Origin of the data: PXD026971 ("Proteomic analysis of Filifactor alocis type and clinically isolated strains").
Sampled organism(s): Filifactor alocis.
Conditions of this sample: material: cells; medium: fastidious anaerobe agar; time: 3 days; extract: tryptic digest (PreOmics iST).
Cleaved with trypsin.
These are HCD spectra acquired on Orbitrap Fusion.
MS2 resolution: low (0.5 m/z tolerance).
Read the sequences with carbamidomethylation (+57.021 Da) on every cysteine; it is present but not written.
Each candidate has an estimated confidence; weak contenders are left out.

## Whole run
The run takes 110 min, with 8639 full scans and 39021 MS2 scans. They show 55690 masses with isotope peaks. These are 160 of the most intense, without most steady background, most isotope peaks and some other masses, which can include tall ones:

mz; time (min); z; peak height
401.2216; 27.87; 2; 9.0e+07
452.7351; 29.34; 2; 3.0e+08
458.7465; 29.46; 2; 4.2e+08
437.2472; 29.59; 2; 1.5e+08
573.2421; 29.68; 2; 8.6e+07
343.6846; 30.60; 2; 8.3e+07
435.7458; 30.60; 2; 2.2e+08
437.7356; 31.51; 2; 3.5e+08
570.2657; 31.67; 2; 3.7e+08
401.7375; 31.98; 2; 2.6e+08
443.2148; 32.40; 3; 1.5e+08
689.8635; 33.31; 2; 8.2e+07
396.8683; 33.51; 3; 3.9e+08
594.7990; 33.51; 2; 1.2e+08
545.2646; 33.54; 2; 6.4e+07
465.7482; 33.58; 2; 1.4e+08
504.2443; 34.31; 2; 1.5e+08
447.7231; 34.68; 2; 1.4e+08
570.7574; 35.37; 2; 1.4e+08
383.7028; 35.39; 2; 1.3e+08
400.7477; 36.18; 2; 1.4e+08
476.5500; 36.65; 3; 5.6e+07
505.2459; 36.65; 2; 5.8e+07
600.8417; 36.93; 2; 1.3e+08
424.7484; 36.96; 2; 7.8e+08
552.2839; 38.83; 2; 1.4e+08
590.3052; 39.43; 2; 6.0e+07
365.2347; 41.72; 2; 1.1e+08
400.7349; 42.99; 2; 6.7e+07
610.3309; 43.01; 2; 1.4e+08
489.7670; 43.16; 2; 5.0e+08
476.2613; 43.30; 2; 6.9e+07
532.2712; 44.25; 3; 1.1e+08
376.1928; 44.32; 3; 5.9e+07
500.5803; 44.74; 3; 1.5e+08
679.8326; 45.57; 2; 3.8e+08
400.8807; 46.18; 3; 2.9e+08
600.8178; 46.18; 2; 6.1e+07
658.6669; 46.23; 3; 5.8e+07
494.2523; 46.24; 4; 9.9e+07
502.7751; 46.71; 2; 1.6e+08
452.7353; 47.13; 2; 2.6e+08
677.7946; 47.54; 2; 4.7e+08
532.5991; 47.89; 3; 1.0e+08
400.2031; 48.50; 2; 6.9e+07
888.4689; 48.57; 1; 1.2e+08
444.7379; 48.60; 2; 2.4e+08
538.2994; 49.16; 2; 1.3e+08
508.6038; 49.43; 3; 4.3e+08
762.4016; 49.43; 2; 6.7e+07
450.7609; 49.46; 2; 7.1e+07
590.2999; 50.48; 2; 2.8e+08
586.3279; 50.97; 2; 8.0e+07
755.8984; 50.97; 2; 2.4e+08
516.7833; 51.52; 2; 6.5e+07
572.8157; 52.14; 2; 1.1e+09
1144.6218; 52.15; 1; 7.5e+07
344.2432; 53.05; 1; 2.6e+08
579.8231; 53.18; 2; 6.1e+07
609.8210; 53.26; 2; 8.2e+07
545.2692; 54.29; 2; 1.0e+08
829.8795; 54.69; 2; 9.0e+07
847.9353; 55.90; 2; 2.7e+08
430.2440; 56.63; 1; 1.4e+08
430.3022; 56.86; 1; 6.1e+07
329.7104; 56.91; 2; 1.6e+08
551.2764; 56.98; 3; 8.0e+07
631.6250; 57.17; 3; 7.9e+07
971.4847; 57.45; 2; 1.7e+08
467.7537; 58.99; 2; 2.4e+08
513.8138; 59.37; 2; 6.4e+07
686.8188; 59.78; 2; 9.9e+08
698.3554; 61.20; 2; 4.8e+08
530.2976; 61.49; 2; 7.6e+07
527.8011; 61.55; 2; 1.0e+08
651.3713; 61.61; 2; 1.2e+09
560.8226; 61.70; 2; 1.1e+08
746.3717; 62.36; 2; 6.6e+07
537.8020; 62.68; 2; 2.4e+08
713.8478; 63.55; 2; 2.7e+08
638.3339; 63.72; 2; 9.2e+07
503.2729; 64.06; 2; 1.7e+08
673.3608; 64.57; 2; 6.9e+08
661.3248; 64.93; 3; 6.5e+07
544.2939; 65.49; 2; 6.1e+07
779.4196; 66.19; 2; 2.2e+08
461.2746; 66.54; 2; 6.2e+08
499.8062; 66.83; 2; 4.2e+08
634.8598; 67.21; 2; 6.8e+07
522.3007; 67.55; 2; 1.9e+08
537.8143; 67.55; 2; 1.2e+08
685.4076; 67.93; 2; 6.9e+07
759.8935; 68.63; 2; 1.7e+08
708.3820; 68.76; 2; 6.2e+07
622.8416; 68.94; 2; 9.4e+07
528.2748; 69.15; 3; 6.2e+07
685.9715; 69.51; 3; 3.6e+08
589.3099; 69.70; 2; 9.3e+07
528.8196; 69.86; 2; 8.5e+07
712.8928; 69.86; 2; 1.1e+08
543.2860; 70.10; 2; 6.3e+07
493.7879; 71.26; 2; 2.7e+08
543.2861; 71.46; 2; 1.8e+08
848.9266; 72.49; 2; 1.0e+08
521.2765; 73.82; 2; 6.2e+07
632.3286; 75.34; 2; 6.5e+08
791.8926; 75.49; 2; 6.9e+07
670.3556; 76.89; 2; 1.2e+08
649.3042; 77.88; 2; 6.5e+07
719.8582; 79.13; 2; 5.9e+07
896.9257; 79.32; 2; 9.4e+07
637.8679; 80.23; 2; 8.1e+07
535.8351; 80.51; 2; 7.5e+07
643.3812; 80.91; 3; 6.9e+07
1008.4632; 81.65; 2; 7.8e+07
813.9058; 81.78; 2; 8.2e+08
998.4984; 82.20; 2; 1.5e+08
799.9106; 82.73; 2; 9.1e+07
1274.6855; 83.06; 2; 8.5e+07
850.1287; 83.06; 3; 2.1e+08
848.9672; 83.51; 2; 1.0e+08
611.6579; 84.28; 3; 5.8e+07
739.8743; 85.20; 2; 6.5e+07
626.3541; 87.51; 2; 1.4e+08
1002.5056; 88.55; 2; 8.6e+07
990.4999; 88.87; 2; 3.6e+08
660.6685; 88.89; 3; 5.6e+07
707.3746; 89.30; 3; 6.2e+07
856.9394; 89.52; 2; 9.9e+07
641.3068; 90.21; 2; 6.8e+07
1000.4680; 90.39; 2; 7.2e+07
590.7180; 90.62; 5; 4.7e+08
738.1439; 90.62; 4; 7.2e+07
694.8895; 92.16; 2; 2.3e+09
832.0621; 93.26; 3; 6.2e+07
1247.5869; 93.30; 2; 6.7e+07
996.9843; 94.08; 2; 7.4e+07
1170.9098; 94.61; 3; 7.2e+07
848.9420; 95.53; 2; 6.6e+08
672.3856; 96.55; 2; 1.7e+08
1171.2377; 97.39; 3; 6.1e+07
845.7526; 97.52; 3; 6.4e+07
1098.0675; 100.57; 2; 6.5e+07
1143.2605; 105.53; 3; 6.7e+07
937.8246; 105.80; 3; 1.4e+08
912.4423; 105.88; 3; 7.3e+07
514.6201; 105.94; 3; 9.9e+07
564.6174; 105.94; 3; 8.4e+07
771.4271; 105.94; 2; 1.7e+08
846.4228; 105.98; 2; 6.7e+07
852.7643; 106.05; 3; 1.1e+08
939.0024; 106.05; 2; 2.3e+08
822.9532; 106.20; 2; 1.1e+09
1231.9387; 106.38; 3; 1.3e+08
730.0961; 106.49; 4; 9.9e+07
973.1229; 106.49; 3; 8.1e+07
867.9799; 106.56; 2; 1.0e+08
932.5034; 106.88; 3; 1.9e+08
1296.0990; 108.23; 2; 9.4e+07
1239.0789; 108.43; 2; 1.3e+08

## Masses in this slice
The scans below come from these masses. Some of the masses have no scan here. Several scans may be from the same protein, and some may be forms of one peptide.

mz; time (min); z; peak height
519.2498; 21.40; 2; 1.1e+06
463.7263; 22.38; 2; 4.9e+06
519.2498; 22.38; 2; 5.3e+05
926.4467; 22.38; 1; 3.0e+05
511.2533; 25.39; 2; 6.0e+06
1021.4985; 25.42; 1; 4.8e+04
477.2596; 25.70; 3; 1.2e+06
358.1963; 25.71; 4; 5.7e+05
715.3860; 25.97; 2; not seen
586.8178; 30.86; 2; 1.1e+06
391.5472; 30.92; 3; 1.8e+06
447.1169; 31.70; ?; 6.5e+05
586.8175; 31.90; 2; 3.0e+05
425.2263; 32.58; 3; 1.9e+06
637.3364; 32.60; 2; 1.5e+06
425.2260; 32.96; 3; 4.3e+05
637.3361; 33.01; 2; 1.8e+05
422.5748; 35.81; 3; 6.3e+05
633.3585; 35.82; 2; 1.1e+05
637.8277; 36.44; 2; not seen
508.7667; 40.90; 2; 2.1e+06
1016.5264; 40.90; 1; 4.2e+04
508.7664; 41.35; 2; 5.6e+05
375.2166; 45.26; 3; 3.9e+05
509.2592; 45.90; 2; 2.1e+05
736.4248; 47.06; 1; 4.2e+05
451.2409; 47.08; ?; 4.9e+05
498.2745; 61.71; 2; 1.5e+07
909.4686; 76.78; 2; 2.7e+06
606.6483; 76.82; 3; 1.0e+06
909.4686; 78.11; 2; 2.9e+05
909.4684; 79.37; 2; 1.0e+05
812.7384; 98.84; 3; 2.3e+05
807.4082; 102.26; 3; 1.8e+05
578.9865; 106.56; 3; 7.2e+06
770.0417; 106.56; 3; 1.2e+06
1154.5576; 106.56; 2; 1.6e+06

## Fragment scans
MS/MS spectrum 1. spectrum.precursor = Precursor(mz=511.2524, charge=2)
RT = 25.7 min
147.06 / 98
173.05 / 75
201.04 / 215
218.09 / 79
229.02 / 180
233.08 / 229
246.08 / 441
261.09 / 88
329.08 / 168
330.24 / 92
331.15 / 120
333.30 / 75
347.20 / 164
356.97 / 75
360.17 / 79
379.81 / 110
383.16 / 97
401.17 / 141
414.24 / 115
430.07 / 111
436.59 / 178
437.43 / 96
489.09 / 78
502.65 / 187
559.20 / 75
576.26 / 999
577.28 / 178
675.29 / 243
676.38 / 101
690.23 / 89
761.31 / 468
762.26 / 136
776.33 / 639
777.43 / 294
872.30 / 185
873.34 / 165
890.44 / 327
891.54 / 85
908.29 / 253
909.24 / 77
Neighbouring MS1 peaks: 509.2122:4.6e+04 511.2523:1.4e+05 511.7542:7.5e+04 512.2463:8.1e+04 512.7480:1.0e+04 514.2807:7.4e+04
Rank 1: MNTVSENVK, probability 99%
Peaks accounted for: y1 = 147.06, y3 = 360.17, y5 = 576.26, y6 = 675.29, y8 = 890.44, b3 = 347.20, y5-NH3 = 559.20, b2-NH3 = 229.02, b3-H2O = 329.08, a2 = 218.09, b2 or y2 = 246.08, y7 or b7 = 776.33, y5+i = 577.28, y6+i = 676.38, y8+i = 891.54

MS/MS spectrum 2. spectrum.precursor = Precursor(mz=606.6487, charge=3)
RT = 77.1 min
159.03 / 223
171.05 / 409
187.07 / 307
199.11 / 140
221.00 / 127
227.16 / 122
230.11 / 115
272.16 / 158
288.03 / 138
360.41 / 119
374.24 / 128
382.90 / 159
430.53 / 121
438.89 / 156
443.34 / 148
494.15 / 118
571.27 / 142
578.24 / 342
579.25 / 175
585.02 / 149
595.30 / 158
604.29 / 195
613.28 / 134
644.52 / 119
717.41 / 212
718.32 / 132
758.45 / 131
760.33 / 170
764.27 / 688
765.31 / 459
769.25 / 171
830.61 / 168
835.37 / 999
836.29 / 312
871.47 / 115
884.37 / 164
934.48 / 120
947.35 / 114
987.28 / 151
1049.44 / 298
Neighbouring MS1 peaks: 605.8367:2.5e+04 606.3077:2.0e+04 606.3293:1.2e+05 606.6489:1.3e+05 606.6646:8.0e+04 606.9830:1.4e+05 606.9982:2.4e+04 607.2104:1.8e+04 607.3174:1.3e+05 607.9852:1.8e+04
Rank 1: VVAETIGVDVAWDNTTK, probability 90%
Peaks accounted for: y5 = 578.24, y6 = 764.27, y6^2 = 382.90, y7 = 835.37, y8 = 934.48, y9 = 1049.44, b2 = 199.11, b6 = 613.28, b9 = 884.37, y2-H2O = 230.11, b6-H2O = 595.30, a2 = 171.05, W immonium = 159.03, y5+i = 579.25, y7+i = 836.29

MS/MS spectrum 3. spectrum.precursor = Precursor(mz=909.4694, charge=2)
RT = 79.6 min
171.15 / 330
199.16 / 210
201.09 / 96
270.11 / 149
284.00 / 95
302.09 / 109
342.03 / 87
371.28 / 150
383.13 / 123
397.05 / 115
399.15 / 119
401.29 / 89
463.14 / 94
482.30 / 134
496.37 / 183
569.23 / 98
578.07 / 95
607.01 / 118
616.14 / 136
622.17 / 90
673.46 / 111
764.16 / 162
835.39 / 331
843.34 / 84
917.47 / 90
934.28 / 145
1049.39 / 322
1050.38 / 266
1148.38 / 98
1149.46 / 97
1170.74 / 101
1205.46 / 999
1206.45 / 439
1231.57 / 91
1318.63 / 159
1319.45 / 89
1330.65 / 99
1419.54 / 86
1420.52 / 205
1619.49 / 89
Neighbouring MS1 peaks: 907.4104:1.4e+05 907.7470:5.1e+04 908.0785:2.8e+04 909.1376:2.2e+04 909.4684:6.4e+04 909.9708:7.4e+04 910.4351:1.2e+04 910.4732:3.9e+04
The same neutral mass as scan 2, at another charge, but 2 min later. Shared peaks include that scan's b2, y5, y6, y7, y8 and y9.
Rank 1: VVAETIGVDVAWDNTTK, probability 99%
Peaks accounted for: y4 = 463.14, y5 = 578.07, y6 = 764.16, y7 = 835.39, y8 = 934.28, y9 = 1049.39, y10 = 1148.38, y11 = 1205.46, y12 = 1318.63, y13 = 1419.54, y15 = 1619.49, b2 = 199.16, b3 = 270.11, b4 = 399.15, y8-NH3 = 917.47, b5-H2O = 482.30, a2 = 171.15, a4 = 371.28, y9+i = 1050.38, y11+i = 1206.45, y12+i = 1319.45

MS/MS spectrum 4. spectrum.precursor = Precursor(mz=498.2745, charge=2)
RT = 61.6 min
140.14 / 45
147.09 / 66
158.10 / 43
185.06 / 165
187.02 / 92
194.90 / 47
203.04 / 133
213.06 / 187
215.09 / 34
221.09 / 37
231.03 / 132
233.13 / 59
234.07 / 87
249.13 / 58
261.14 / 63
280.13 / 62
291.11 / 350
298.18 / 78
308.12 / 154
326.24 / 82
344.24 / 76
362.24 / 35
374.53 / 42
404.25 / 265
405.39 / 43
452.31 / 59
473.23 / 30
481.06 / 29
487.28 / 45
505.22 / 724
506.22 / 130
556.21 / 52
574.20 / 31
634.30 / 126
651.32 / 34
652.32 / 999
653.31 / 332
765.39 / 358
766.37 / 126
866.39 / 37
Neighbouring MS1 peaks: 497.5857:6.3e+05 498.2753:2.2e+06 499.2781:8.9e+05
Rank 1: ETIFTLGSK, probability 99%
Peaks accounted for: y1 = 147.09, y2 = 234.07, y3 = 291.11, y4 = 404.25, y5 = 505.22, y6 = 652.32, y7 = 765.39, y8 = 866.39, b2 = 231.03, b3 = 344.24, y5-H2O = 487.28, y6-H2O = 634.30, b2-H2O = 213.06, b3-H2O = 326.24, b4-H2O = 473.23, b5-H2O = 574.20, a2 = 203.04, y4+i = 405.39, y5+i = 506.22, y6+i = 653.31, y7+i = 766.37

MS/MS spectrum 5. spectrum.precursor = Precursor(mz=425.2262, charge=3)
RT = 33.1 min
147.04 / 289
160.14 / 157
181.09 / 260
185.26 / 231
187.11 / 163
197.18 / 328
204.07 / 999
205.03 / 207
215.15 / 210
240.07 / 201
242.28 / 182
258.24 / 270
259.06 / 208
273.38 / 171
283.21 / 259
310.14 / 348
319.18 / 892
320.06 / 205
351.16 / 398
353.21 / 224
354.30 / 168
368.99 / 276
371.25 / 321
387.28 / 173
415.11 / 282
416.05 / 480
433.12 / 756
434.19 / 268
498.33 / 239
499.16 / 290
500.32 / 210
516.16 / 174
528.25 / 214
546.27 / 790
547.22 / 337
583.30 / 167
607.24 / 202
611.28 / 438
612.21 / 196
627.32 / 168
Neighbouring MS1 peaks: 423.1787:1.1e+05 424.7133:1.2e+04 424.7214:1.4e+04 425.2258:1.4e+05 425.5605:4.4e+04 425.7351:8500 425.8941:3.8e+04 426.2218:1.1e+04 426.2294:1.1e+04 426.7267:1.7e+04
Rank 1: EKEEIVLNDGK, probability 99%
Peaks accounted for: y1 = 147.04, y2 = 204.07, y3 = 319.18, y3^2 = 160.14, y4 = 433.12, y5 = 546.27, b3 = 387.28, b4 = 516.16, y2-NH3 = 187.11, y4-H2O = 415.11, b2-H2O = 240.07, b4-NH3 = 499.16, y4+i = 434.19, y5+i = 547.22

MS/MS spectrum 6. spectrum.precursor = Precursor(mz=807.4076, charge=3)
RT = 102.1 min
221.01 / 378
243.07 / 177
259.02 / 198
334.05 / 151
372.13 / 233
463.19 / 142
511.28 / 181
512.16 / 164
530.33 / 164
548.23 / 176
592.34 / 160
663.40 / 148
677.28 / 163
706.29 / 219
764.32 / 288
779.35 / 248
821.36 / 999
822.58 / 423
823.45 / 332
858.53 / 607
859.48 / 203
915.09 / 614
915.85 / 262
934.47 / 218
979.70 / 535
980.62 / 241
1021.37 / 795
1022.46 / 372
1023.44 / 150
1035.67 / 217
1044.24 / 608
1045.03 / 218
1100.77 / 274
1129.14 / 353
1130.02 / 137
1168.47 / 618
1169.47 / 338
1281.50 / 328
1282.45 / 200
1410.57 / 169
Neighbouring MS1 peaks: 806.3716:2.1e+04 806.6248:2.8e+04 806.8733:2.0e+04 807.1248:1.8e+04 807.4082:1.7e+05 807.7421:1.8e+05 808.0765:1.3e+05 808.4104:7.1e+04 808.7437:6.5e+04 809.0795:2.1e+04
Rank 1: YGLEELASFELFSIGTEQMKK, probability 99%
Peaks accounted for: y5 = 663.40, y6 = 764.32, y7 = 821.36, y8 = 934.47, y9 = 1021.37, y9^2 = 511.28, y10 = 1168.47, y11 = 1281.50, y12 = 1410.57, y12^2 = 706.29, y13^2 = 779.35, y15^2 = 858.53, y16^2 = 915.09, y17^2 = 979.70, y18^2 = 1044.24, y19^2 = 1100.77, y20^2 = 1129.14, b2 = 221.01, b3 = 334.05, b4 = 463.19, a6 = 677.28, y9+i = 1022.46, y10+i = 1169.47, y11+i = 1282.45

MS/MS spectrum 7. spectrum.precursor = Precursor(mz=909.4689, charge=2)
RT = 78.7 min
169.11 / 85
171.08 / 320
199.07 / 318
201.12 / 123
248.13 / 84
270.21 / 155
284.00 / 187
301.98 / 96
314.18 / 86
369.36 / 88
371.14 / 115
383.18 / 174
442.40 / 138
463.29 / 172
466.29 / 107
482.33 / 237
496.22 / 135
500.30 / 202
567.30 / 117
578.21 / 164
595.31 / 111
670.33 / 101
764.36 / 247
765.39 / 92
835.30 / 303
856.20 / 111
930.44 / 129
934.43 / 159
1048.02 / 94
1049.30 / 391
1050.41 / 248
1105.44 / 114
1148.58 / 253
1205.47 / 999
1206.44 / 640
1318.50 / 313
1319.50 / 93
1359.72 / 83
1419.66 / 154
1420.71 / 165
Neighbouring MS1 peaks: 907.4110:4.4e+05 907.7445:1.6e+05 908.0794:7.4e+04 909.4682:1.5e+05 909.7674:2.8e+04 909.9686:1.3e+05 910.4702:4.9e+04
Same precursor as scan 3. Shared peaks include scan 3's y6, y7, y8, y9, y10, y11, y12 and y13.
Rank 1: VVAETIGVDVAWDNTTK, probability 99%
Peaks accounted for: y2 = 248.13, y4 = 463.29, y5 = 578.21, y6 = 764.36, y7 = 835.30, y8 = 934.43, y9 = 1049.30, y10 = 1148.58, y11 = 1205.47, y12 = 1318.50, y13 = 1419.66, b2 = 199.07, b3 = 270.21, b5 = 500.30, b7 = 670.33, b5-H2O = 482.33, b6-H2O = 595.31, a2 = 171.08, a4 = 371.14, y6+i = 765.39, y9+i = 1050.41, y11+i = 1206.44, y12+i = 1319.50, y13+i = 1420.71

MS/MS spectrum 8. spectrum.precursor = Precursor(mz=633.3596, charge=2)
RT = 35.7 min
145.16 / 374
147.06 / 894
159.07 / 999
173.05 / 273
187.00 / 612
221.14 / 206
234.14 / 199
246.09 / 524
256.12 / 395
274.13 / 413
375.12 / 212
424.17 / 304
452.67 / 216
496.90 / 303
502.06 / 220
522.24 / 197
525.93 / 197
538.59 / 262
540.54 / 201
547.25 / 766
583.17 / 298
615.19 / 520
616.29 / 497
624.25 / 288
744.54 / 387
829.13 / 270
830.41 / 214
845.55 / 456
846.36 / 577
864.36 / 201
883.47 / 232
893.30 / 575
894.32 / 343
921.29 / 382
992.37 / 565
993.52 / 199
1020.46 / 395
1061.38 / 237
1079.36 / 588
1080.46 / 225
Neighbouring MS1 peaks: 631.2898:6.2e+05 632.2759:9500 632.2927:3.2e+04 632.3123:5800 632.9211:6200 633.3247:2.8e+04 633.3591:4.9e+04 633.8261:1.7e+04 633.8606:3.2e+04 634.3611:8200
Rank 1: TATFTKGDVVVK, probability 99%
Peaks accounted for: y1 = 147.06, y6 = 616.29, y7 = 744.54, y8 = 845.55, y9 = 992.37, y9^2 = 496.90, y10^2 = 547.25, b2 = 173.05, b3 = 274.13, b5 = 522.24, b9 = 921.29, b10 = 1020.46, b3-H2O = 256.12, a2 = 145.16, y2 or a3 = 246.09, precursor-H2O^2 = 624.25, y9+i = 993.52

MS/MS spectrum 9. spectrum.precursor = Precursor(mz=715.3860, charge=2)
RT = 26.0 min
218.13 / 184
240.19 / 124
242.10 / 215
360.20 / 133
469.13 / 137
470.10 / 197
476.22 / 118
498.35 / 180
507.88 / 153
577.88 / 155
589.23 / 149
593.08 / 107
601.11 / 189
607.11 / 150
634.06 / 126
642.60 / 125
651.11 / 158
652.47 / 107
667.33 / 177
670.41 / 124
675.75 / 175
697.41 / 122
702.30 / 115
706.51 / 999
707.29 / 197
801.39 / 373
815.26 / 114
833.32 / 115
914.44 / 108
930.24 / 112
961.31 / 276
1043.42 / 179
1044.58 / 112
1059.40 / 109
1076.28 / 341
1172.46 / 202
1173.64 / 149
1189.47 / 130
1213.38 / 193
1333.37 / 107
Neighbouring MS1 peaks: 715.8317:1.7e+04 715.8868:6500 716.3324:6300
Compared with scan 5, the neutral mass is about 156.10 Da heavier. Shifted by that mass: that scan's y2 to 360.20 (y3 here), y4 to 589.23 (y5 here), y5 to 702.30 (y6 here).
Rank 1: EKEEIVLNDGKR, probability 99%
Peaks accounted for: y3 = 360.20, y5 = 589.23, y6 = 702.30, y7 = 801.39, y8 = 914.44, y9 = 1043.42, y10 = 1172.46, y10-H2O^2 = 577.88, b2-H2O = 240.19, precursor-H2O^2 = 706.51, y9+i = 1044.58, y10+i = 1173.64

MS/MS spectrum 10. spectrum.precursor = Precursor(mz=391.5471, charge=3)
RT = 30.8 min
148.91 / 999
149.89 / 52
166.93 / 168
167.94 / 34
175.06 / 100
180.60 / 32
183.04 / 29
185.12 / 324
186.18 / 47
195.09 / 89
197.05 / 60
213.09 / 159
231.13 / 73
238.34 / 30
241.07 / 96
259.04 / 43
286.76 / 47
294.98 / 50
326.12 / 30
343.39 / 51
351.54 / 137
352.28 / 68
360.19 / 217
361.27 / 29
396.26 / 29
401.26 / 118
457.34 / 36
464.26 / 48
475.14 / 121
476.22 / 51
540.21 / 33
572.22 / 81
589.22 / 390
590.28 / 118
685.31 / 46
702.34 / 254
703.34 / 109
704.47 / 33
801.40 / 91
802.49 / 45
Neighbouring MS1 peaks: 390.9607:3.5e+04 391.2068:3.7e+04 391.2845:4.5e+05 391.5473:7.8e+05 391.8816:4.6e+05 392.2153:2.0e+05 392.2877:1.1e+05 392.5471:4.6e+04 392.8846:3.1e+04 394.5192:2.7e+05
Against scan 9, this peptide measures about 257.14 Da lighter. Recurring here: scan 9's y3, y5, y6 and y7.
Rank 1: EEIVLNDGKR, probability 99%
Peaks accounted for: y1 = 175.06, y3 = 360.19, y3^2 = 180.60, y4 = 475.14, y5 = 589.22, y6 = 702.34, y6^2 = 351.54, y7 = 801.40, y7^2 = 401.26, b2 = 259.04, y5-NH3 = 572.22, y6-NH3 = 685.31, b2-H2O = 241.07, a2 = 231.13, y3+i = 361.27, y4+i = 476.22, y5+i = 590.28, y6+i = 703.34, y7+i = 802.49

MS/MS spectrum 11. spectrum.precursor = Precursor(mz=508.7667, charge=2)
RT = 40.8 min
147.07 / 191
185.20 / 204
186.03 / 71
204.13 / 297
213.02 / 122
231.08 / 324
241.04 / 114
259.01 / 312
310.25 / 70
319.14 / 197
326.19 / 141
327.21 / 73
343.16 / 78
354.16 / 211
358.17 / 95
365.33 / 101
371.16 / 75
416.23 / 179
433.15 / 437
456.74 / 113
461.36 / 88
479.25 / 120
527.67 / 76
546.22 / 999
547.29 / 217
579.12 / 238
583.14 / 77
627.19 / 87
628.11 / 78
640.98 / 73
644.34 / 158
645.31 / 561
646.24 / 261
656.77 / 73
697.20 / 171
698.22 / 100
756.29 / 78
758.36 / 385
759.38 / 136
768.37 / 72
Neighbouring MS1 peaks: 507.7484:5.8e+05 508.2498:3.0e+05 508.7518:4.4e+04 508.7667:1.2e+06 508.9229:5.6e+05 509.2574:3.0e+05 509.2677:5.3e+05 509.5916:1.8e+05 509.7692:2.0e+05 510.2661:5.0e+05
Compared with scan 10, this peptide measures about 156.10 Da lighter. The peaks in common include that scan's b2. Moved by the same mass: scan 10's y3 to 204.13 (y2 here), y4 to 319.14 (y3 here), y5 to 433.15 (y4 here), y6 to 546.22 (y5 here), y7 to 645.31 (y6 here).
Rank 1: EEIVLNDGK, probability 99%
Peaks accounted for: y1 = 147.07, y2 = 204.13, y3 = 319.14, y4 = 433.15, y5 = 546.22, y6 = 645.31, y7 = 758.36, b2 = 259.01, b2-H2O = 241.04, b3-H2O = 354.16, a2 = 231.08, y5+i = 547.29, y6+i = 646.24, y7+i = 759.38

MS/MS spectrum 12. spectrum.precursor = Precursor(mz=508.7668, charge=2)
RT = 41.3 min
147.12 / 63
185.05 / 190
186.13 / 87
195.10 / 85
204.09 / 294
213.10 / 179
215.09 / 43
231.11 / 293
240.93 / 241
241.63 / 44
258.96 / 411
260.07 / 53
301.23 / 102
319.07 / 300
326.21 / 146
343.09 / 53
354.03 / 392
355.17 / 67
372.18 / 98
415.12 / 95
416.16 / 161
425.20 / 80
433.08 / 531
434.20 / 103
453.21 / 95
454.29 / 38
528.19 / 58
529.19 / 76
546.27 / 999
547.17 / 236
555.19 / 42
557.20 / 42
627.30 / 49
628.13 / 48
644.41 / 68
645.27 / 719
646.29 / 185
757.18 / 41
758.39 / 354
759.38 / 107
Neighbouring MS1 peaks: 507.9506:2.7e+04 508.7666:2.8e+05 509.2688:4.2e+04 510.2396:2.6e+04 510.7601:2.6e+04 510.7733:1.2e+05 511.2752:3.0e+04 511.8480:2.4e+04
The same precursor as scan 11 and at about the same time. The peaks in common include scan 11's b2, y1, y2, y3, y4, y5, y6 and y7.
Rank 1: EEIVLNDGK, probability 99%
Peaks accounted for: y1 = 147.12, y2 = 204.09, y3 = 319.07, y4 = 433.08, y5 = 546.27, y6 = 645.27, y7 = 758.39, b2 = 258.96, b3 = 372.18, y4-H2O = 415.12, y4-NH3 = 416.16, y5-H2O = 528.19, y5-NH3 = 529.19, y6-H2O = 627.30, b2-H2O = 240.93, b3-H2O = 354.03, b4-H2O = 453.21, a2 = 231.11, b3-H2O+i = 355.17, y4+i = 434.20, b4-H2O+i = 454.29, y5+i = 547.17, y6+i = 646.29, y7+i = 759.38

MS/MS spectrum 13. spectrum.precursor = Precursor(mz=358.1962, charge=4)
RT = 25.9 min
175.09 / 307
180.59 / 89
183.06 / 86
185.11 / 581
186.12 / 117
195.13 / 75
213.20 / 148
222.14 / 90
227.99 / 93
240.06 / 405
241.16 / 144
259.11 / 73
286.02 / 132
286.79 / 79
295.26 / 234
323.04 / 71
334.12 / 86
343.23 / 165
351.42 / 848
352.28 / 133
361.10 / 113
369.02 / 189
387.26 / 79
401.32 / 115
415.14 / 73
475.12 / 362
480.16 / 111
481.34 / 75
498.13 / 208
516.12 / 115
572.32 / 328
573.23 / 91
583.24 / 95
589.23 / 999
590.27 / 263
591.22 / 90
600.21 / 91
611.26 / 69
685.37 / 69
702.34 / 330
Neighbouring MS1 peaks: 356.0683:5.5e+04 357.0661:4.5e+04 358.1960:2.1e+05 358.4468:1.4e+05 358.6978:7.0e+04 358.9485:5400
Relative to scan 5, this peptide measures about 156.10 Da heavier. Shared peaks include scan 5's b3 and b4. Shifted by that mass: that scan's y3 to 475.12 (y4 here), y4 to 589.23 (y5 here), y5 to 702.34 (y6 here).
Rank 1: EKEEIVLNDGKR, probability 99%
Peaks accounted for: y1 = 175.09, y3^2 = 180.59, y4 = 475.12, y5 = 589.23, y5^2 = 295.26, y6 = 702.34, y6^2 = 351.42, y7^2 = 401.32, b3 = 387.26, b4 = 516.12, y6-NH3 = 685.37, b2-H2O = 240.06, b3-H2O = 369.02, b4-H2O = 498.13, b5-H2O = 611.26, y5+i = 590.27

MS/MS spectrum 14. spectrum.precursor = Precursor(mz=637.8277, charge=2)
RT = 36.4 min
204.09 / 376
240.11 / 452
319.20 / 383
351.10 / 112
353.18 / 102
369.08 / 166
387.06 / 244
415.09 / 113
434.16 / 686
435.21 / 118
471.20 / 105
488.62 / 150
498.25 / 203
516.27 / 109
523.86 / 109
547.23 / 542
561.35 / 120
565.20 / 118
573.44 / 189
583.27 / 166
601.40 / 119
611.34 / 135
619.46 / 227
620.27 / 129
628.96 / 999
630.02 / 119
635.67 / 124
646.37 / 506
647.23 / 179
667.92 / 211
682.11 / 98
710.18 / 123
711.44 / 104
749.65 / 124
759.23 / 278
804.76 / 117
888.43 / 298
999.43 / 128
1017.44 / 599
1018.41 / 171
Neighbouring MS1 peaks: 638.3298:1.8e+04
Relative to scan 5, the neutral mass is about 0.98 Da heavier. The peaks in common include scan 5's b3, b4, y2 and y3.
Rank 1: EKEEIVLN(deam)DGK, probability 98%
Peaks accounted for: y2 = 204.09, y3 = 319.20, y4 = 434.16, y5 = 547.23, y6 = 646.37, y8 = 888.43, y9 = 1017.44, y10^2 = 573.44, b3 = 387.06, b4 = 516.27, y9-H2O = 999.43, b2-H2O = 240.11, b3-H2O = 369.08, b4-H2O = 498.25, b5-H2O = 611.34, precursor-H2O^2 = 628.96, y4+i = 435.21, y6+i = 647.23, y9+i = 1018.41

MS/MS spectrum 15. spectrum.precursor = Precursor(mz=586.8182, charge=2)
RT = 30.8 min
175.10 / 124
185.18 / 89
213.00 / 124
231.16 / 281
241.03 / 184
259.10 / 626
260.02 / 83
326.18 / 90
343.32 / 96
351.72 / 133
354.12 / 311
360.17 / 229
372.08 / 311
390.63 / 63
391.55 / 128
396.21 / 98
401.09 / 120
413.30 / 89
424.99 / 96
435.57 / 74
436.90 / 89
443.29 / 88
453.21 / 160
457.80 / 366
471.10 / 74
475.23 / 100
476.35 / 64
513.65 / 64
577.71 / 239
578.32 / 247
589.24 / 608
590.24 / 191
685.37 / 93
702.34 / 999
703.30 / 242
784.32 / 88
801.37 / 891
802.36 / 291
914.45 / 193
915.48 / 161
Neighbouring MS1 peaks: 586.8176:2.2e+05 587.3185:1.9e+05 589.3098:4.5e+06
Same neutral mass as scan 10, in a different charge state and at about the same time. Recurring here: that scan's y1, y3, y4, y5, y6, y6^2, y7 and y7^2.
Rank 1: EEIVLNDGKR, probability 99%
Peaks accounted for: y1 = 175.10, y3 = 360.17, y4 = 475.23, y5 = 589.24, y6 = 702.34, y6^2 = 351.72, y7 = 801.37, y7^2 = 401.09, y8 = 914.45, y8^2 = 457.80, b2 = 259.10, b3 = 372.08, b4 = 471.10, b2-H2O = 241.03, b3-H2O = 354.12, b4-H2O = 453.21, a2 = 231.16, a4 = 443.29, precursor-H2O^2 = 577.71, y5+i = 590.24, y6+i = 703.30, y7+i = 802.36

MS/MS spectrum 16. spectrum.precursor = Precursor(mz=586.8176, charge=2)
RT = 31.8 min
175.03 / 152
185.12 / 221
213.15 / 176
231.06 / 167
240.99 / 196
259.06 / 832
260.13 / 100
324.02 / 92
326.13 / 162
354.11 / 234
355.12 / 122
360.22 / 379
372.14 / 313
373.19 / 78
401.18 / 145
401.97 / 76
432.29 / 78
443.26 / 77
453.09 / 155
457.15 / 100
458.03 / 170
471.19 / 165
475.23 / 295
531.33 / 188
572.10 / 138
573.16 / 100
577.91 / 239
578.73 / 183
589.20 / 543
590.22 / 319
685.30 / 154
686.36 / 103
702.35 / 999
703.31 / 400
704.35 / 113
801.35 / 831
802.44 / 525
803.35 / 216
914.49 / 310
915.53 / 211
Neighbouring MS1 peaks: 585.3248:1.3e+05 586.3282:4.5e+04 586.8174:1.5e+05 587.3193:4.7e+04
Same neutral mass as scan 10, at another charge. Recurring here: that scan's b2, y1, y3, y4, y5, y6, y7 and y7^2.
Rank 1: EEIVLNDGKR, probability 99%
Peaks accounted for: y1 = 175.03, y3 = 360.22, y4 = 475.23, y5 = 589.20, y6 = 702.35, y7 = 801.35, y7^2 = 401.18, y8 = 914.49, y8^2 = 458.03, b2 = 259.06, b3 = 372.14, b4 = 471.19, y6-NH3 = 685.30, b2-H2O = 240.99, b3-H2O = 354.11, a2 = 231.06, a4 = 443.26, precursor-H2O^2 = 577.91, b3+i = 373.19, y6+i = 703.31, y7+i = 802.44, y8+i = 915.53

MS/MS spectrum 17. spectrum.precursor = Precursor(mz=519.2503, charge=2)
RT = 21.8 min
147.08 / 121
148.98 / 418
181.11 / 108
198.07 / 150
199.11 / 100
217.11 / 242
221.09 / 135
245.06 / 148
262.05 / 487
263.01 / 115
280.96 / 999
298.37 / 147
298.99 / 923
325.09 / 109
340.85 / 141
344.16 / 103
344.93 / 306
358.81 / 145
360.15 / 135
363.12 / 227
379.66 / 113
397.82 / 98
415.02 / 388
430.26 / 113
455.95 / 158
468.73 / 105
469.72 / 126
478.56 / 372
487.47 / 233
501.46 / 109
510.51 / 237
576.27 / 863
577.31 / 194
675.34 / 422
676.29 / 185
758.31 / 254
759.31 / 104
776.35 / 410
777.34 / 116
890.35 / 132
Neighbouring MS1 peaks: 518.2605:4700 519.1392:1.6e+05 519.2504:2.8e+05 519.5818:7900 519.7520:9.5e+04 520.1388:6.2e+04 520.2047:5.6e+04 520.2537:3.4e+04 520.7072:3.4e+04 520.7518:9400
Relative to scan 1, this peptide measures about 16.00 Da heavier. The peaks in common include that scan's y1, y3, y5, y6 and y8. Moved by the same mass: that scan's b3 to 363.12.
Rank 1: M(ox)NTVSENVK, probability 99%
Peaks accounted for: y1 = 147.08, y3 = 360.15, y5 = 576.27, y6 = 675.34, y7 = 776.35, y8 = 890.35, b2 = 262.05, b3 = 363.12, b2-NH3 = 245.06, precursor-H2O^2 = 510.51, y5+i = 577.31, y6+i = 676.29, y7+i = 777.34

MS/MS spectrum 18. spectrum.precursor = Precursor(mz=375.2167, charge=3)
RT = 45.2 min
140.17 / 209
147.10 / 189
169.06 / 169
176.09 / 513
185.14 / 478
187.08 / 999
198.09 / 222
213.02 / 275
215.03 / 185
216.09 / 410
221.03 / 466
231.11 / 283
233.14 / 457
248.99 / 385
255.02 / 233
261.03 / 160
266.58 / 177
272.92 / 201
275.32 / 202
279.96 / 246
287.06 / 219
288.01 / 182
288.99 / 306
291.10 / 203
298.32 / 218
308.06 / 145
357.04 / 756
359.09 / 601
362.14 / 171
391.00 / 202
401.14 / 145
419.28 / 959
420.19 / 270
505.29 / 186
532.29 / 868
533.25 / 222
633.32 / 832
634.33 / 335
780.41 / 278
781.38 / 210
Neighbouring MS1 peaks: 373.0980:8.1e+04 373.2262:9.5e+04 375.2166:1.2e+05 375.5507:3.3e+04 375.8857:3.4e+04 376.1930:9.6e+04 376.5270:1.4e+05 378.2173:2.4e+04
Compared with scan 4, this peptide measures about 128.09 Da heavier. Shared peaks include scan 4's b2 and y1. Moved by the same mass: that scan's y2 to 362.14 (y3 here), y3 to 419.28 (y4 here), y4 to 532.29 (y5 here), y5 to 633.32 (y6 here), y6 to 780.41 (y7 here).
Rank 1: ETIFTLGSKK, probability 99%
Peaks accounted for: y1 = 147.10, y3 = 362.14, y4 = 419.28, y5 = 532.29, y5^2 = 266.58, y6 = 633.32, y7 = 780.41, y7^2 = 391.00, y7^3 = 261.03, b2 = 231.11, b2-H2O = 213.02, y4+i = 420.19, y5+i = 533.25, y6+i = 634.33

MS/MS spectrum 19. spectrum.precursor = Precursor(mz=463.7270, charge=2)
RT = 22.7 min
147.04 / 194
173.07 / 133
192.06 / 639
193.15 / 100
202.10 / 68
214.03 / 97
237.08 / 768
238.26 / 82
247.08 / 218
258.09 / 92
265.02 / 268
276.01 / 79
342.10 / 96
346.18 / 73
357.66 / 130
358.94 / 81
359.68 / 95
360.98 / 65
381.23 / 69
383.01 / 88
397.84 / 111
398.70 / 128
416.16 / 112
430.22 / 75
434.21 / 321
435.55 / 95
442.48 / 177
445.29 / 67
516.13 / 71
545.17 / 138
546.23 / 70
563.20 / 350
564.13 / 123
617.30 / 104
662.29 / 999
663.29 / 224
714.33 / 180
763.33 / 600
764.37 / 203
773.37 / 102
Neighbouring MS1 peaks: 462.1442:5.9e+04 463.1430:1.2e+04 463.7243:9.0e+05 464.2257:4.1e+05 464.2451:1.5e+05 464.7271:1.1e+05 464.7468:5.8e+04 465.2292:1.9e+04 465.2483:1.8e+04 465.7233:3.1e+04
Rank 1: YTVEGTEK, probability 99%
Peaks accounted for: y1 = 147.04, y2 = 276.01, y4 = 434.21, y5 = 563.20, y6 = 662.29, y7 = 763.33, b2 = 265.02, y2-H2O = 258.09, y4-H2O = 416.16, y5-H2O = 545.17, b2-H2O = 247.08, b3-H2O = 346.18, a2 = 237.08, y5+i = 564.13, y6+i = 663.29, y7+i = 764.37

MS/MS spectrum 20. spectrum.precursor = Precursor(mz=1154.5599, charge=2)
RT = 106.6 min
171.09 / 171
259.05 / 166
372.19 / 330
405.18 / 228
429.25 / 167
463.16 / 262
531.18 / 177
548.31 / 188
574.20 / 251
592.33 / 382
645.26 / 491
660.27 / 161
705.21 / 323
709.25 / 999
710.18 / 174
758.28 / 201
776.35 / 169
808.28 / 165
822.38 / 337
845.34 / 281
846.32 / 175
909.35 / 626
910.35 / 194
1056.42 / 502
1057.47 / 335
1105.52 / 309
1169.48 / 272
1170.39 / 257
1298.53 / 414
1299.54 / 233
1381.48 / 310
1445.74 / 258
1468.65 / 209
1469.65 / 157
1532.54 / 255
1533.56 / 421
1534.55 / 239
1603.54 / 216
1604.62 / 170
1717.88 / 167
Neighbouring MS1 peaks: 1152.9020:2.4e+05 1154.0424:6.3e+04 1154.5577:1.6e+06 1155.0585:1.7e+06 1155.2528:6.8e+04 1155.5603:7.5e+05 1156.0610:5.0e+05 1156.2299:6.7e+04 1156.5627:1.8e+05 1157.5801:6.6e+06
Compared with scan 6, this peptide measures about 112.10 Da lighter. Shared peaks include that scan's b4. Moved by the same mass: scan 6's y7 to 709.25 (y6 here), y8 to 822.38 (y7 here), y9 to 909.35 (y8 here), y10 to 1056.42 (y9 here), y11 to 1169.48 (y10 here).
Rank 1: YGLEELASFELFSIGTEQM(ox)K, probability 99%
Peaks accounted for: y6 = 709.25, y7 = 822.38, y8 = 909.35, y9 = 1056.42, y10 = 1169.48, y11 = 1298.53, y12 = 1445.74, y13 = 1532.54, y14 = 1603.54, b4 = 463.16, b5 = 592.33, b6 = 705.21, b7 = 776.35, y3-NH3 = 405.18, b5-H2O = 574.20, b7-H2O = 758.28, b8-H2O = 845.34, b13-H2O = 1468.65, y6+i = 710.18, b8-H2O+i = 846.32, y8+i = 910.35, y9+i = 1057.47, y11+i = 1299.54, b13-H2O+i = 1469.65, y14+i = 1604.62

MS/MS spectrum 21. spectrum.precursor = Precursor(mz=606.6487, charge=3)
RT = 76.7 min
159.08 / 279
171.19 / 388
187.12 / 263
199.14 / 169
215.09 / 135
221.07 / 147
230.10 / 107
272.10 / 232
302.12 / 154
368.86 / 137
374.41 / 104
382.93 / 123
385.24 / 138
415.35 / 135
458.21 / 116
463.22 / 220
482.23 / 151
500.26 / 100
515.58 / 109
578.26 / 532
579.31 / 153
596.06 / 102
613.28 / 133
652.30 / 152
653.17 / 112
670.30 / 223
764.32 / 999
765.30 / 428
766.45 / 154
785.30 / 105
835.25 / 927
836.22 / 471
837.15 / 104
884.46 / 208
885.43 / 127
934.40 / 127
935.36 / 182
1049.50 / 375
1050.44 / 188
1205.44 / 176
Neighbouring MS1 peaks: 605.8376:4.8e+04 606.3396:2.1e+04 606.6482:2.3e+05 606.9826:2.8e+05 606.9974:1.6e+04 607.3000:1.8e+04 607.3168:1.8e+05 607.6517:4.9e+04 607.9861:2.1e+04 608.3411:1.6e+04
The same precursor as scan 2 and at about the same time. The peaks in common include scan 2's b6, b9, y5, y6, y6^2, y7, y8 and y9.
Rank 1: VVAETIGVDVAWDNTTK, probability 99%
Peaks accounted for: y4 = 463.22, y5 = 578.26, y6 = 764.32, y6^2 = 382.93, y7 = 835.25, y8 = 934.40, y9 = 1049.50, y11 = 1205.44, b2 = 199.14, b5 = 500.26, b6 = 613.28, b7 = 670.30, b8^2 = 385.24, b9 = 884.46, y2-H2O = 230.10, b5-H2O = 482.23, b7-H2O = 652.30, a2 = 171.19, W immonium = 159.08, y5+i = 579.31, y6+i = 765.30, y7+i = 836.22, b9+i = 885.43, y9+i = 1050.44

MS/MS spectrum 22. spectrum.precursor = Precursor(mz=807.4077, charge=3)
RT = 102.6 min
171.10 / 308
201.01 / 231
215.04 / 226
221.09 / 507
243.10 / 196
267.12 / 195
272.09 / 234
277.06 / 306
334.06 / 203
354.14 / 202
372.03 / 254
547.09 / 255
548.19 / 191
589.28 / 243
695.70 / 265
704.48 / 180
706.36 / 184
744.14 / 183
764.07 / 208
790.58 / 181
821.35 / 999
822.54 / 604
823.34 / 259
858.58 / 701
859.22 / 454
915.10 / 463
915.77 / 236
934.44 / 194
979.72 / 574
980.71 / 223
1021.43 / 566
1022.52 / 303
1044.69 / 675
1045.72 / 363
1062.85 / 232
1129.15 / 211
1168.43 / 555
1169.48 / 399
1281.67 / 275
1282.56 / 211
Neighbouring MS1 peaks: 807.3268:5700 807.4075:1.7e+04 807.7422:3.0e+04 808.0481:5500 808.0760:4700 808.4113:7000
The same precursor as scan 6. Shared peaks include scan 6's y9, y10, y11, y12^2, y15^2, y16^2, y17^2 and y20^2.
Rank 1: YGLEELASFELFSIGTEQMKK, probability 99%
Peaks accounted for: y7 = 821.35, y8 = 934.44, y9 = 1021.43, y10 = 1168.43, y11 = 1281.67, y12^2 = 706.36, y15^2 = 858.58, y16^2 = 915.10, y17^2 = 979.72, y20^2 = 1129.15, b2 = 221.09, b3 = 334.06, b13^2 = 744.14, y7+i = 822.54, y9+i = 1022.52, y10+i = 1169.48, y11+i = 1282.56

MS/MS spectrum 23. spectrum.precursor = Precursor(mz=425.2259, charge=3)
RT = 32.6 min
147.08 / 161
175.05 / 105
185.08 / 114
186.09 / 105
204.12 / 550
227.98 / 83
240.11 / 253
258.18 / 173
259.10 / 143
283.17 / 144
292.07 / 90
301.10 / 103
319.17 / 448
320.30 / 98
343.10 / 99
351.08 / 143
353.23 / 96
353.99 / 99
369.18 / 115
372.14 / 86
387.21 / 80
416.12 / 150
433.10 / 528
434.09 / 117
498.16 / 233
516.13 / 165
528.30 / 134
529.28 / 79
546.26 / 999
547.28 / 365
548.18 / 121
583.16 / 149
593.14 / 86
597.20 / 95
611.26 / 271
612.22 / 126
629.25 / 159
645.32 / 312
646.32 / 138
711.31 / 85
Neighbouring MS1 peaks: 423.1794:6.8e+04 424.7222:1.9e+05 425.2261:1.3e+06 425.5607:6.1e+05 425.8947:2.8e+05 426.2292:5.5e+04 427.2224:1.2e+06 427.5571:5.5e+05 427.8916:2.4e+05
Same precursor as scan 5 and at about the same time. Recurring here: that scan's b3, b4, y1, y2, y3, y4 and y5.
Rank 1: EKEEIVLNDGK, probability 99%
Peaks accounted for: y1 = 147.08, y2 = 204.12, y3 = 319.17, y4 = 433.10, y5 = 546.26, y6 = 645.32, b2 = 258.18, b3 = 387.21, b4 = 516.13, b5 = 629.25, y3-H2O = 301.10, y4-NH3 = 416.12, y5-H2O = 528.30, b2-H2O = 240.11, b3-H2O = 369.18, b4-H2O = 498.16, b5-H2O = 611.26, y4+i = 434.09, y5+i = 547.28, b5-H2O+i = 612.22, y6+i = 646.32

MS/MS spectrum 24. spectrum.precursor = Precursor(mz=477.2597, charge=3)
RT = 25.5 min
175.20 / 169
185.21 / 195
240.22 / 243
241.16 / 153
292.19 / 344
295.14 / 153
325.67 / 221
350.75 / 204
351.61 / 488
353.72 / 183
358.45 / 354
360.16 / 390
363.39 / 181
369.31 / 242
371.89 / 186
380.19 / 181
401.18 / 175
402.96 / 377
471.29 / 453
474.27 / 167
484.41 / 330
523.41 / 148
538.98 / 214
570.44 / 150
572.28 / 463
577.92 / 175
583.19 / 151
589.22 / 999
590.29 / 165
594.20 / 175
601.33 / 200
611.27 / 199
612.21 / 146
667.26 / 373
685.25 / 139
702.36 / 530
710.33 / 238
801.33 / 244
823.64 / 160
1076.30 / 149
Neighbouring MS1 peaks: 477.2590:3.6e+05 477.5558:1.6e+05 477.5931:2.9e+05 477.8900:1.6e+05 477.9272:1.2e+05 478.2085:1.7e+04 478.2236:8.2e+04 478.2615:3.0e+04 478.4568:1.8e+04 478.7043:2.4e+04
Same neutral mass as scan 9, in a different charge state and at about the same time. Shared peaks include that scan's y3, y5, y6 and y7.
Rank 1: EKEEIVLNDGKR, probability 90%
Peaks accounted for: y1 = 175.20, y3 = 360.16, y5 = 589.22, y5^2 = 295.14, y6 = 702.36, y6^2 = 351.61, y7 = 801.33, y7^2 = 401.18, y6-NH3 = 685.25, y10-H2O^2 = 577.92, b2-H2O = 240.22, b5-H2O = 611.27, b6-H2O = 710.33, a5 = 601.33, precursor-H2O^3 = 471.29, y5+i = 590.29

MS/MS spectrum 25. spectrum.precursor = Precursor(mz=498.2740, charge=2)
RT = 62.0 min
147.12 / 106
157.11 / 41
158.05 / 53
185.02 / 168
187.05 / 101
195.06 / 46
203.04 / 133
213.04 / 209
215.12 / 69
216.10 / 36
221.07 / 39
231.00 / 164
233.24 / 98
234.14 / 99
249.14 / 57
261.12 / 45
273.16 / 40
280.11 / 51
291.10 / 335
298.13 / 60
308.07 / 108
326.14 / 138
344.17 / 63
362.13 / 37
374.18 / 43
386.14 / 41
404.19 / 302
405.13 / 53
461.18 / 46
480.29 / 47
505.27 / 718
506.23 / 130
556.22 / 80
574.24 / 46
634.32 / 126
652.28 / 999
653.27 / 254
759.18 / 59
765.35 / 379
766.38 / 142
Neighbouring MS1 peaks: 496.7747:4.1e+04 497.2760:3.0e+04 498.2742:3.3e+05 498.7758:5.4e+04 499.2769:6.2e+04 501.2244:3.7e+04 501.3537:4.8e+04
Same precursor as scan 4 and at about the same time. Recurring here: that scan's b3, y1, y2, y3, y4, y5, y6 and y7.
Rank 1: ETIFTLGSK, probability 99%
Peaks accounted for: y1 = 147.12, y2 = 234.14, y3 = 291.10, y4 = 404.19, y5 = 505.27, y6 = 652.28, y7 = 765.35, b2 = 231.00, b3 = 344.17, y3-H2O = 273.16, y4-H2O = 386.14, y6-H2O = 634.32, y7-H2O^2 = 374.18, b2-H2O = 213.04, b3-H2O = 326.14, b5-H2O = 574.24, a2 = 203.04, y4+i = 405.13, y5+i = 506.23, y6+i = 653.27, y7+i = 766.38

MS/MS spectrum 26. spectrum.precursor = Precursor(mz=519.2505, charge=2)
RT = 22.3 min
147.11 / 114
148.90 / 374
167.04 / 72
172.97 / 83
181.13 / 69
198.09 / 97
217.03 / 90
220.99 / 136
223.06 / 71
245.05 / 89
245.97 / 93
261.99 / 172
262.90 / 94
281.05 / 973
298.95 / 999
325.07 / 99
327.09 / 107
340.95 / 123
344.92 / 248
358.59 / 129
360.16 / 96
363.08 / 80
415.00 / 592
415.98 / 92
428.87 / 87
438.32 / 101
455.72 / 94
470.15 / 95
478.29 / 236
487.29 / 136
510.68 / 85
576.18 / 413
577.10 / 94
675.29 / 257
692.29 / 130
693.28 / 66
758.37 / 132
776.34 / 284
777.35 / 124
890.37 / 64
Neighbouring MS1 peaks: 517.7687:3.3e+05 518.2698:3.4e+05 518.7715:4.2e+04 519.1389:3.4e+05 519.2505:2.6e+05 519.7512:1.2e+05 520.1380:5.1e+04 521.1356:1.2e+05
Same precursor as scan 17. Recurring here: that scan's b2, b3, y1, y3, y5, y6, y7 and y8.
Rank 1: M(ox)NTVSENVK, probability 99%
Peaks accounted for: y1 = 147.11, y2 = 245.97, y3 = 360.16, y5 = 576.18, y6 = 675.29, y7 = 776.34, y8 = 890.37, b2 = 261.99, b3 = 363.08, y7-H2O = 758.37, b2-NH3 or y4^2 = 245.05, y5+i = 577.10, y7+i = 777.35

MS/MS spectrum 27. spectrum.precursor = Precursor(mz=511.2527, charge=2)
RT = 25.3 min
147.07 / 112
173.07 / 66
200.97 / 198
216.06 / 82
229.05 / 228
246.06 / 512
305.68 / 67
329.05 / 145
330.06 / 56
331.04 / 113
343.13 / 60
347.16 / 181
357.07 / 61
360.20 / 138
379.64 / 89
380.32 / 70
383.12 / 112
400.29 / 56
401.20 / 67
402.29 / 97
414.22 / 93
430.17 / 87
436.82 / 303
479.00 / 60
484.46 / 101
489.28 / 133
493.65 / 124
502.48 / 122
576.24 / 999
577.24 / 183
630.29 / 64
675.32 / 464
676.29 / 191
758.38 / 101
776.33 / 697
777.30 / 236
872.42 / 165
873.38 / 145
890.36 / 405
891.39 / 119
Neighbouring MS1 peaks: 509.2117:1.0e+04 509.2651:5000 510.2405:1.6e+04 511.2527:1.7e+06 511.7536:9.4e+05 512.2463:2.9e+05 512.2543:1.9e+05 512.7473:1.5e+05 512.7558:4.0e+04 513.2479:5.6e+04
Same precursor as scan 1 and at about the same time. Shared peaks include that scan's b3, y1, y3, y5, y6 and y8.
Rank 1: MNTVSENVK, probability 99%
Peaks accounted for: y1 = 147.07, y3 = 360.20, y4 = 489.28, y5 = 576.24, y6 = 675.32, y7 = 776.33, y8 = 890.36, b3 = 347.16, y3-NH3 = 343.13, y7-H2O = 758.38, y8-H2O = 872.42, y8-H2O^2 = 436.82, b2-NH3 = 229.05, b3-H2O = 329.05, b2 or y2 = 246.06, precursor-H2O^2 = 502.48, y5+i = 577.24, y6+i = 676.29, y7+i = 777.30, y8+i = 891.39

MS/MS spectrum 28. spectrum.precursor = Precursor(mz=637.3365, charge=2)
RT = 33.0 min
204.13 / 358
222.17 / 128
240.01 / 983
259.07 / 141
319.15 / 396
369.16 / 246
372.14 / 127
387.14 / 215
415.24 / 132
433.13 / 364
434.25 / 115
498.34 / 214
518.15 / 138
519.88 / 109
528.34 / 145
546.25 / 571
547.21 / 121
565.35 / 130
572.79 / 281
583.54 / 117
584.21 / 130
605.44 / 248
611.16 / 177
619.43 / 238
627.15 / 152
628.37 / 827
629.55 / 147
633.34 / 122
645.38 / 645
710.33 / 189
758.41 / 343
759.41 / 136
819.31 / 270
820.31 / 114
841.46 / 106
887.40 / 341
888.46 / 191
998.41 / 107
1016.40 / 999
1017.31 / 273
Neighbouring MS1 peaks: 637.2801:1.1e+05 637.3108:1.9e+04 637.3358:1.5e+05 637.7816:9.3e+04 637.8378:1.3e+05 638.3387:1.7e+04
The same neutral mass as scan 5, at another charge and at about the same time. Recurring here: that scan's b3, y2, y3, y4 and y5.
Rank 1: EKEEIVLNDGK, probability 99%
Peaks accounted for: y2 = 204.13, y3 = 319.15, y4 = 433.13, y5 = 546.25, y6 = 645.38, y7 = 758.41, y8 = 887.40, y9 = 1016.40, y10^2 = 572.79, b3 = 387.14, b7 = 841.46, y4-H2O = 415.24, b2-H2O = 240.01, b3-H2O = 369.16, b6-H2O = 710.33, precursor-H2O^2 = 628.37, y4+i = 434.25, y5+i = 547.21, y7+i = 759.41, y8+i = 888.46, y9+i = 1017.31

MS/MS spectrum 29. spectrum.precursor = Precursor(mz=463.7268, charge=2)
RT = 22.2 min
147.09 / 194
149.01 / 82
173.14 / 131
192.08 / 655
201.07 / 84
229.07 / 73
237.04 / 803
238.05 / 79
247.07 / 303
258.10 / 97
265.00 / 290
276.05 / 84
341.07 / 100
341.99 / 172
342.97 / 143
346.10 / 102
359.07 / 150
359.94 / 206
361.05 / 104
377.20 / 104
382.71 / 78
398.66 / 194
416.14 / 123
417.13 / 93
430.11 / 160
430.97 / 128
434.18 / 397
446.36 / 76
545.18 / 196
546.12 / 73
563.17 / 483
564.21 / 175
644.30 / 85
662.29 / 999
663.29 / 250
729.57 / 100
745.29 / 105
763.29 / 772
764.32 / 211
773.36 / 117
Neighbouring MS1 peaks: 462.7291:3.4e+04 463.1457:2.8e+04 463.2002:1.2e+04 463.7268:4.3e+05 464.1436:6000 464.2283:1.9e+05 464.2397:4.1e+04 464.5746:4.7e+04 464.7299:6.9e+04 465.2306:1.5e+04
The same precursor as scan 19 and at about the same time. The peaks in common include scan 19's b2, y1, y2, y4, y5, y6 and y7.
Rank 1: YTVEGTEK, probability 99%
Peaks accounted for: y1 = 147.09, y2 = 276.05, y3 = 377.20, y4 = 434.18, y5 = 563.17, y6 = 662.29, y7 = 763.29, b2 = 265.00, y2-H2O = 258.10, y4-H2O = 416.14, y5-H2O = 545.18, y6-H2O = 644.30, y7-H2O = 745.29, b2-H2O = 247.07, b3-H2O = 346.10, a2 = 237.04, y5+i = 564.21, y6+i = 663.29, y7+i = 764.32

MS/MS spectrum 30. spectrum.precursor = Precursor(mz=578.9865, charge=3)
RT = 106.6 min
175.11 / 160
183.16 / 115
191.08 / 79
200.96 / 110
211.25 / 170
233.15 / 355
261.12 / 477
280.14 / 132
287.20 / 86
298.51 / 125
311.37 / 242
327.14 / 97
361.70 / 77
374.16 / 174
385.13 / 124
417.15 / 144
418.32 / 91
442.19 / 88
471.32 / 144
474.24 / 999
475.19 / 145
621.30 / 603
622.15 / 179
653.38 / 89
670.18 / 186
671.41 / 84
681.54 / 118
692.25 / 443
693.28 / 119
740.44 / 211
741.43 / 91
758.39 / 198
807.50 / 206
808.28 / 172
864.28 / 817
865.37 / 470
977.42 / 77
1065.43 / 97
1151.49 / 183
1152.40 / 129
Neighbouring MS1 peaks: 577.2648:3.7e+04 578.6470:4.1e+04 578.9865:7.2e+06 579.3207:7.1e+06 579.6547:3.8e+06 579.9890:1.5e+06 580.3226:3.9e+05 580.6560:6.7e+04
Rank 1: LFLPLSSLGDAFGLER, probability 99%
Peaks accounted for: y1 = 175.11, y3 = 417.15, y4 = 474.24, y5 = 621.30, y5^2 = 311.37, y6 = 692.25, y7 = 807.50, y8 = 864.28, y9 = 977.42, y11 = 1151.49, y13^2 = 681.54, b2 = 261.12, b3 = 374.16, b4 = 471.32, b7 = 758.39, b6-H2O = 653.38, b7-H2O = 740.44, a2 = 233.15, y4+i = 475.19, y5+i = 622.15, y6+i = 693.28, b7-H2O+i = 741.43, y8+i = 865.37, y11+i = 1152.40

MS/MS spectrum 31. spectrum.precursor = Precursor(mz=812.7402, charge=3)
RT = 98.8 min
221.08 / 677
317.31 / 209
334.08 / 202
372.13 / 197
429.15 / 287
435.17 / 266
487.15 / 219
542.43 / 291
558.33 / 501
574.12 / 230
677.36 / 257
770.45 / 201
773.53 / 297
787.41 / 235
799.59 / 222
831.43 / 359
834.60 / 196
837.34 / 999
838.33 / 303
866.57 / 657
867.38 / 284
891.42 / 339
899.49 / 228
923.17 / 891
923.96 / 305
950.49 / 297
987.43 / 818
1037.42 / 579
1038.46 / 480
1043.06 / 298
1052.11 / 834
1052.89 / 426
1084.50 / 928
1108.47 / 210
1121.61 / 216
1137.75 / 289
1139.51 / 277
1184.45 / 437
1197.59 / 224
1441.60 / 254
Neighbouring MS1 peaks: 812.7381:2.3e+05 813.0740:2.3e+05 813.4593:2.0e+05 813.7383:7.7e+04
Compared with scan 22, the neutral mass is about 16.00 Da heavier. The peaks in common include scan 22's b2 and b3. Moved by the same mass, divided by the ion's charge: that scan's y7 to 837.34, y8 to 950.49, y9 to 1037.42, y10 to 1184.45, y15^2 to 866.57.
Rank 1: YGLEELASFELFSIGTEQM(ox)KK, probability 99%
Peaks accounted for: y7 = 837.34, y8 = 950.49, y9 = 1037.42, y10 = 1184.45, y13^2 = 787.41, y15^2 = 866.57, y16^2 = 923.17, y17^2 = 987.43, y18^2 = 1052.11, y19^2 = 1108.47, b2 = 221.08, b3 = 334.08, b10 = 1139.51, y18-H2O^2 = 1043.06, b5-H2O = 574.12, a4 = 435.17, a6 = 677.36, y7+i = 838.33, y9+i = 1038.46

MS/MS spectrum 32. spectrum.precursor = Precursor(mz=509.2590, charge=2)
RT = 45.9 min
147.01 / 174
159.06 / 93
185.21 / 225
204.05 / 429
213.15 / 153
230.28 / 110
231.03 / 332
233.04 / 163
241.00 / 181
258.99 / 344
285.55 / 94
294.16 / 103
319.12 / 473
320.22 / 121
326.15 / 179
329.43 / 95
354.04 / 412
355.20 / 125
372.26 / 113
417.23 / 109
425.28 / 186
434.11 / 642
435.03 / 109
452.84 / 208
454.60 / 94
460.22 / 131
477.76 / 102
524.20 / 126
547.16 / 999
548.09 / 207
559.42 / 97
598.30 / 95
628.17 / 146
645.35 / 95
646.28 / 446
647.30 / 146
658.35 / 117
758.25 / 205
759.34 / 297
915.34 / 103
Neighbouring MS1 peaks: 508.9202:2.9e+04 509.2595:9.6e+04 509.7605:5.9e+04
Relative to scan 12, this peptide measures about 0.98 Da heavier. Shared peaks include scan 12's b2, y1, y2 and y3.
Rank 1: EEIVLN(deam)DGK, probability 98%
Peaks accounted for: y1 = 147.01, y2 = 204.05, y3 = 319.12, y4 = 434.11, y5 = 547.16, y6 = 646.28, y7 = 759.34, b2 = 258.99, b2-H2O = 241.00, b3-H2O = 354.04, a2 = 231.03, b3-H2O+i = 355.20, y4+i = 435.03, y5+i = 548.09, y6+i = 647.30

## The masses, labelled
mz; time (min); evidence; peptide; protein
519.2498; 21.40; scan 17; M(ox)NTVSENVK; Copper amine oxidase domain protein (D6GTV7)
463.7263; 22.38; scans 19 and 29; YTVEGTEK; Copper amine oxidase domain protein (D6GTV7)
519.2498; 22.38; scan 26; M(ox)NTVSENVK; Copper amine oxidase domain protein (D6GTV7)
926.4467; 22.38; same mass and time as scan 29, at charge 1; YTVEGTEK; Copper amine oxidase domain protein (D6GTV7)
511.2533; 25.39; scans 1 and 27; MNTVSENVK; Copper amine oxidase domain protein (D6GTV7)
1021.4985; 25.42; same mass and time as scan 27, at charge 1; MNTVSENVK; Copper amine oxidase domain protein (D6GTV7)
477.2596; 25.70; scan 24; EKEEIVLNDGKR; Copper amine oxidase domain protein (D6GTV7)
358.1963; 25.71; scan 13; EKEEIVLNDGKR; Copper amine oxidase domain protein (D6GTV7)
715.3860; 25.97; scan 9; EKEEIVLNDGKR; Copper amine oxidase domain protein (D6GTV7)
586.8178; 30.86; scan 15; EEIVLNDGKR; Copper amine oxidase domain protein (D6GTV7)
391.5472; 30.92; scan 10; EEIVLNDGKR; Copper amine oxidase domain protein (D6GTV7)
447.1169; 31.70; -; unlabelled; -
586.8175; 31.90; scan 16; EEIVLNDGKR; Copper amine oxidase domain protein (D6GTV7)
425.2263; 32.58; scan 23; EKEEIVLNDGK; Copper amine oxidase domain protein (D6GTV7)
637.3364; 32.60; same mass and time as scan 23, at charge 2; EKEEIVLNDGK; Copper amine oxidase domain protein (D6GTV7)
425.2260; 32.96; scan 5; EKEEIVLNDGK; Copper amine oxidase domain protein (D6GTV7)
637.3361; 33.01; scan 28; EKEEIVLNDGK; Copper amine oxidase domain protein (D6GTV7)
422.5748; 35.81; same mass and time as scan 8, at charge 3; TATFTKGDVVVK; Copper amine oxidase domain protein (D6GTV7)
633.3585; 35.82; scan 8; TATFTKGDVVVK; Copper amine oxidase domain protein (D6GTV7)
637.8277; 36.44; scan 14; EKEEIVLN(deam)DGK; Copper amine oxidase domain protein (D6GTV7)
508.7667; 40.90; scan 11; EEIVLNDGK; Copper amine oxidase domain protein (D6GTV7)
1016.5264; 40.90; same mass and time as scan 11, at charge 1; EEIVLNDGK; Copper amine oxidase domain protein (D6GTV7)
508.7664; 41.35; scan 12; EEIVLNDGK; Copper amine oxidase domain protein (D6GTV7)
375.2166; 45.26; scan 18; ETIFTLGSKK; Copper amine oxidase domain protein (D6GTV7)
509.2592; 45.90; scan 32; EEIVLN(deam)DGK; Copper amine oxidase domain protein (D6GTV7)
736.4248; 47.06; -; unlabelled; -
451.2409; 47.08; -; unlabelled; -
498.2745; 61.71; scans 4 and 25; ETIFTLGSK; Copper amine oxidase domain protein (D6GTV7)
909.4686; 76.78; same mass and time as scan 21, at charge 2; VVAETIGVDVAWDNTTK; Copper amine oxidase domain protein (D6GTV7)
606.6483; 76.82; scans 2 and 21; VVAETIGVDVAWDNTTK; Copper amine oxidase domain protein (D6GTV7)
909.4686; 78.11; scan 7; VVAETIGVDVAWDNTTK; Copper amine oxidase domain protein (D6GTV7)
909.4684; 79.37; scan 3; VVAETIGVDVAWDNTTK; Copper amine oxidase domain protein (D6GTV7)
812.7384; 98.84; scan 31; YGLEELASFELFSIGTEQM(ox)KK; Copper amine oxidase domain protein (D6GTV7)
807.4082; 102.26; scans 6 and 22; YGLEELASFELFSIGTEQMKK; Copper amine oxidase domain protein (D6GTV7)
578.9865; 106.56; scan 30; LFLPLSSLGDAFGLER; Copper amine oxidase domain protein (D6GTV7)
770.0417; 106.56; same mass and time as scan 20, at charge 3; YGLEELASFELFSIGTEQM(ox)K; Copper amine oxidase domain protein (D6GTV7)
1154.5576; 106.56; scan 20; YGLEELASFELFSIGTEQM(ox)K; Copper amine oxidase domain protein (D6GTV7)

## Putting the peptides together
- Scans 1, 2, 3, 4, 5, 6, 7, 8, 9, 10, 11, 12, 13, 14, 15, 16, 17, 18, 19, 20, 21, 22, 23, 24, 25, 26, 27, 28, 29, 30, 31 and 32: 13 peptides of Copper amine oxidase domain protein (HMPREF0389_01546, D6GTV7). These scans cover residues 510-560, 579-607, 624-632 and 635-650 of its 667 residues.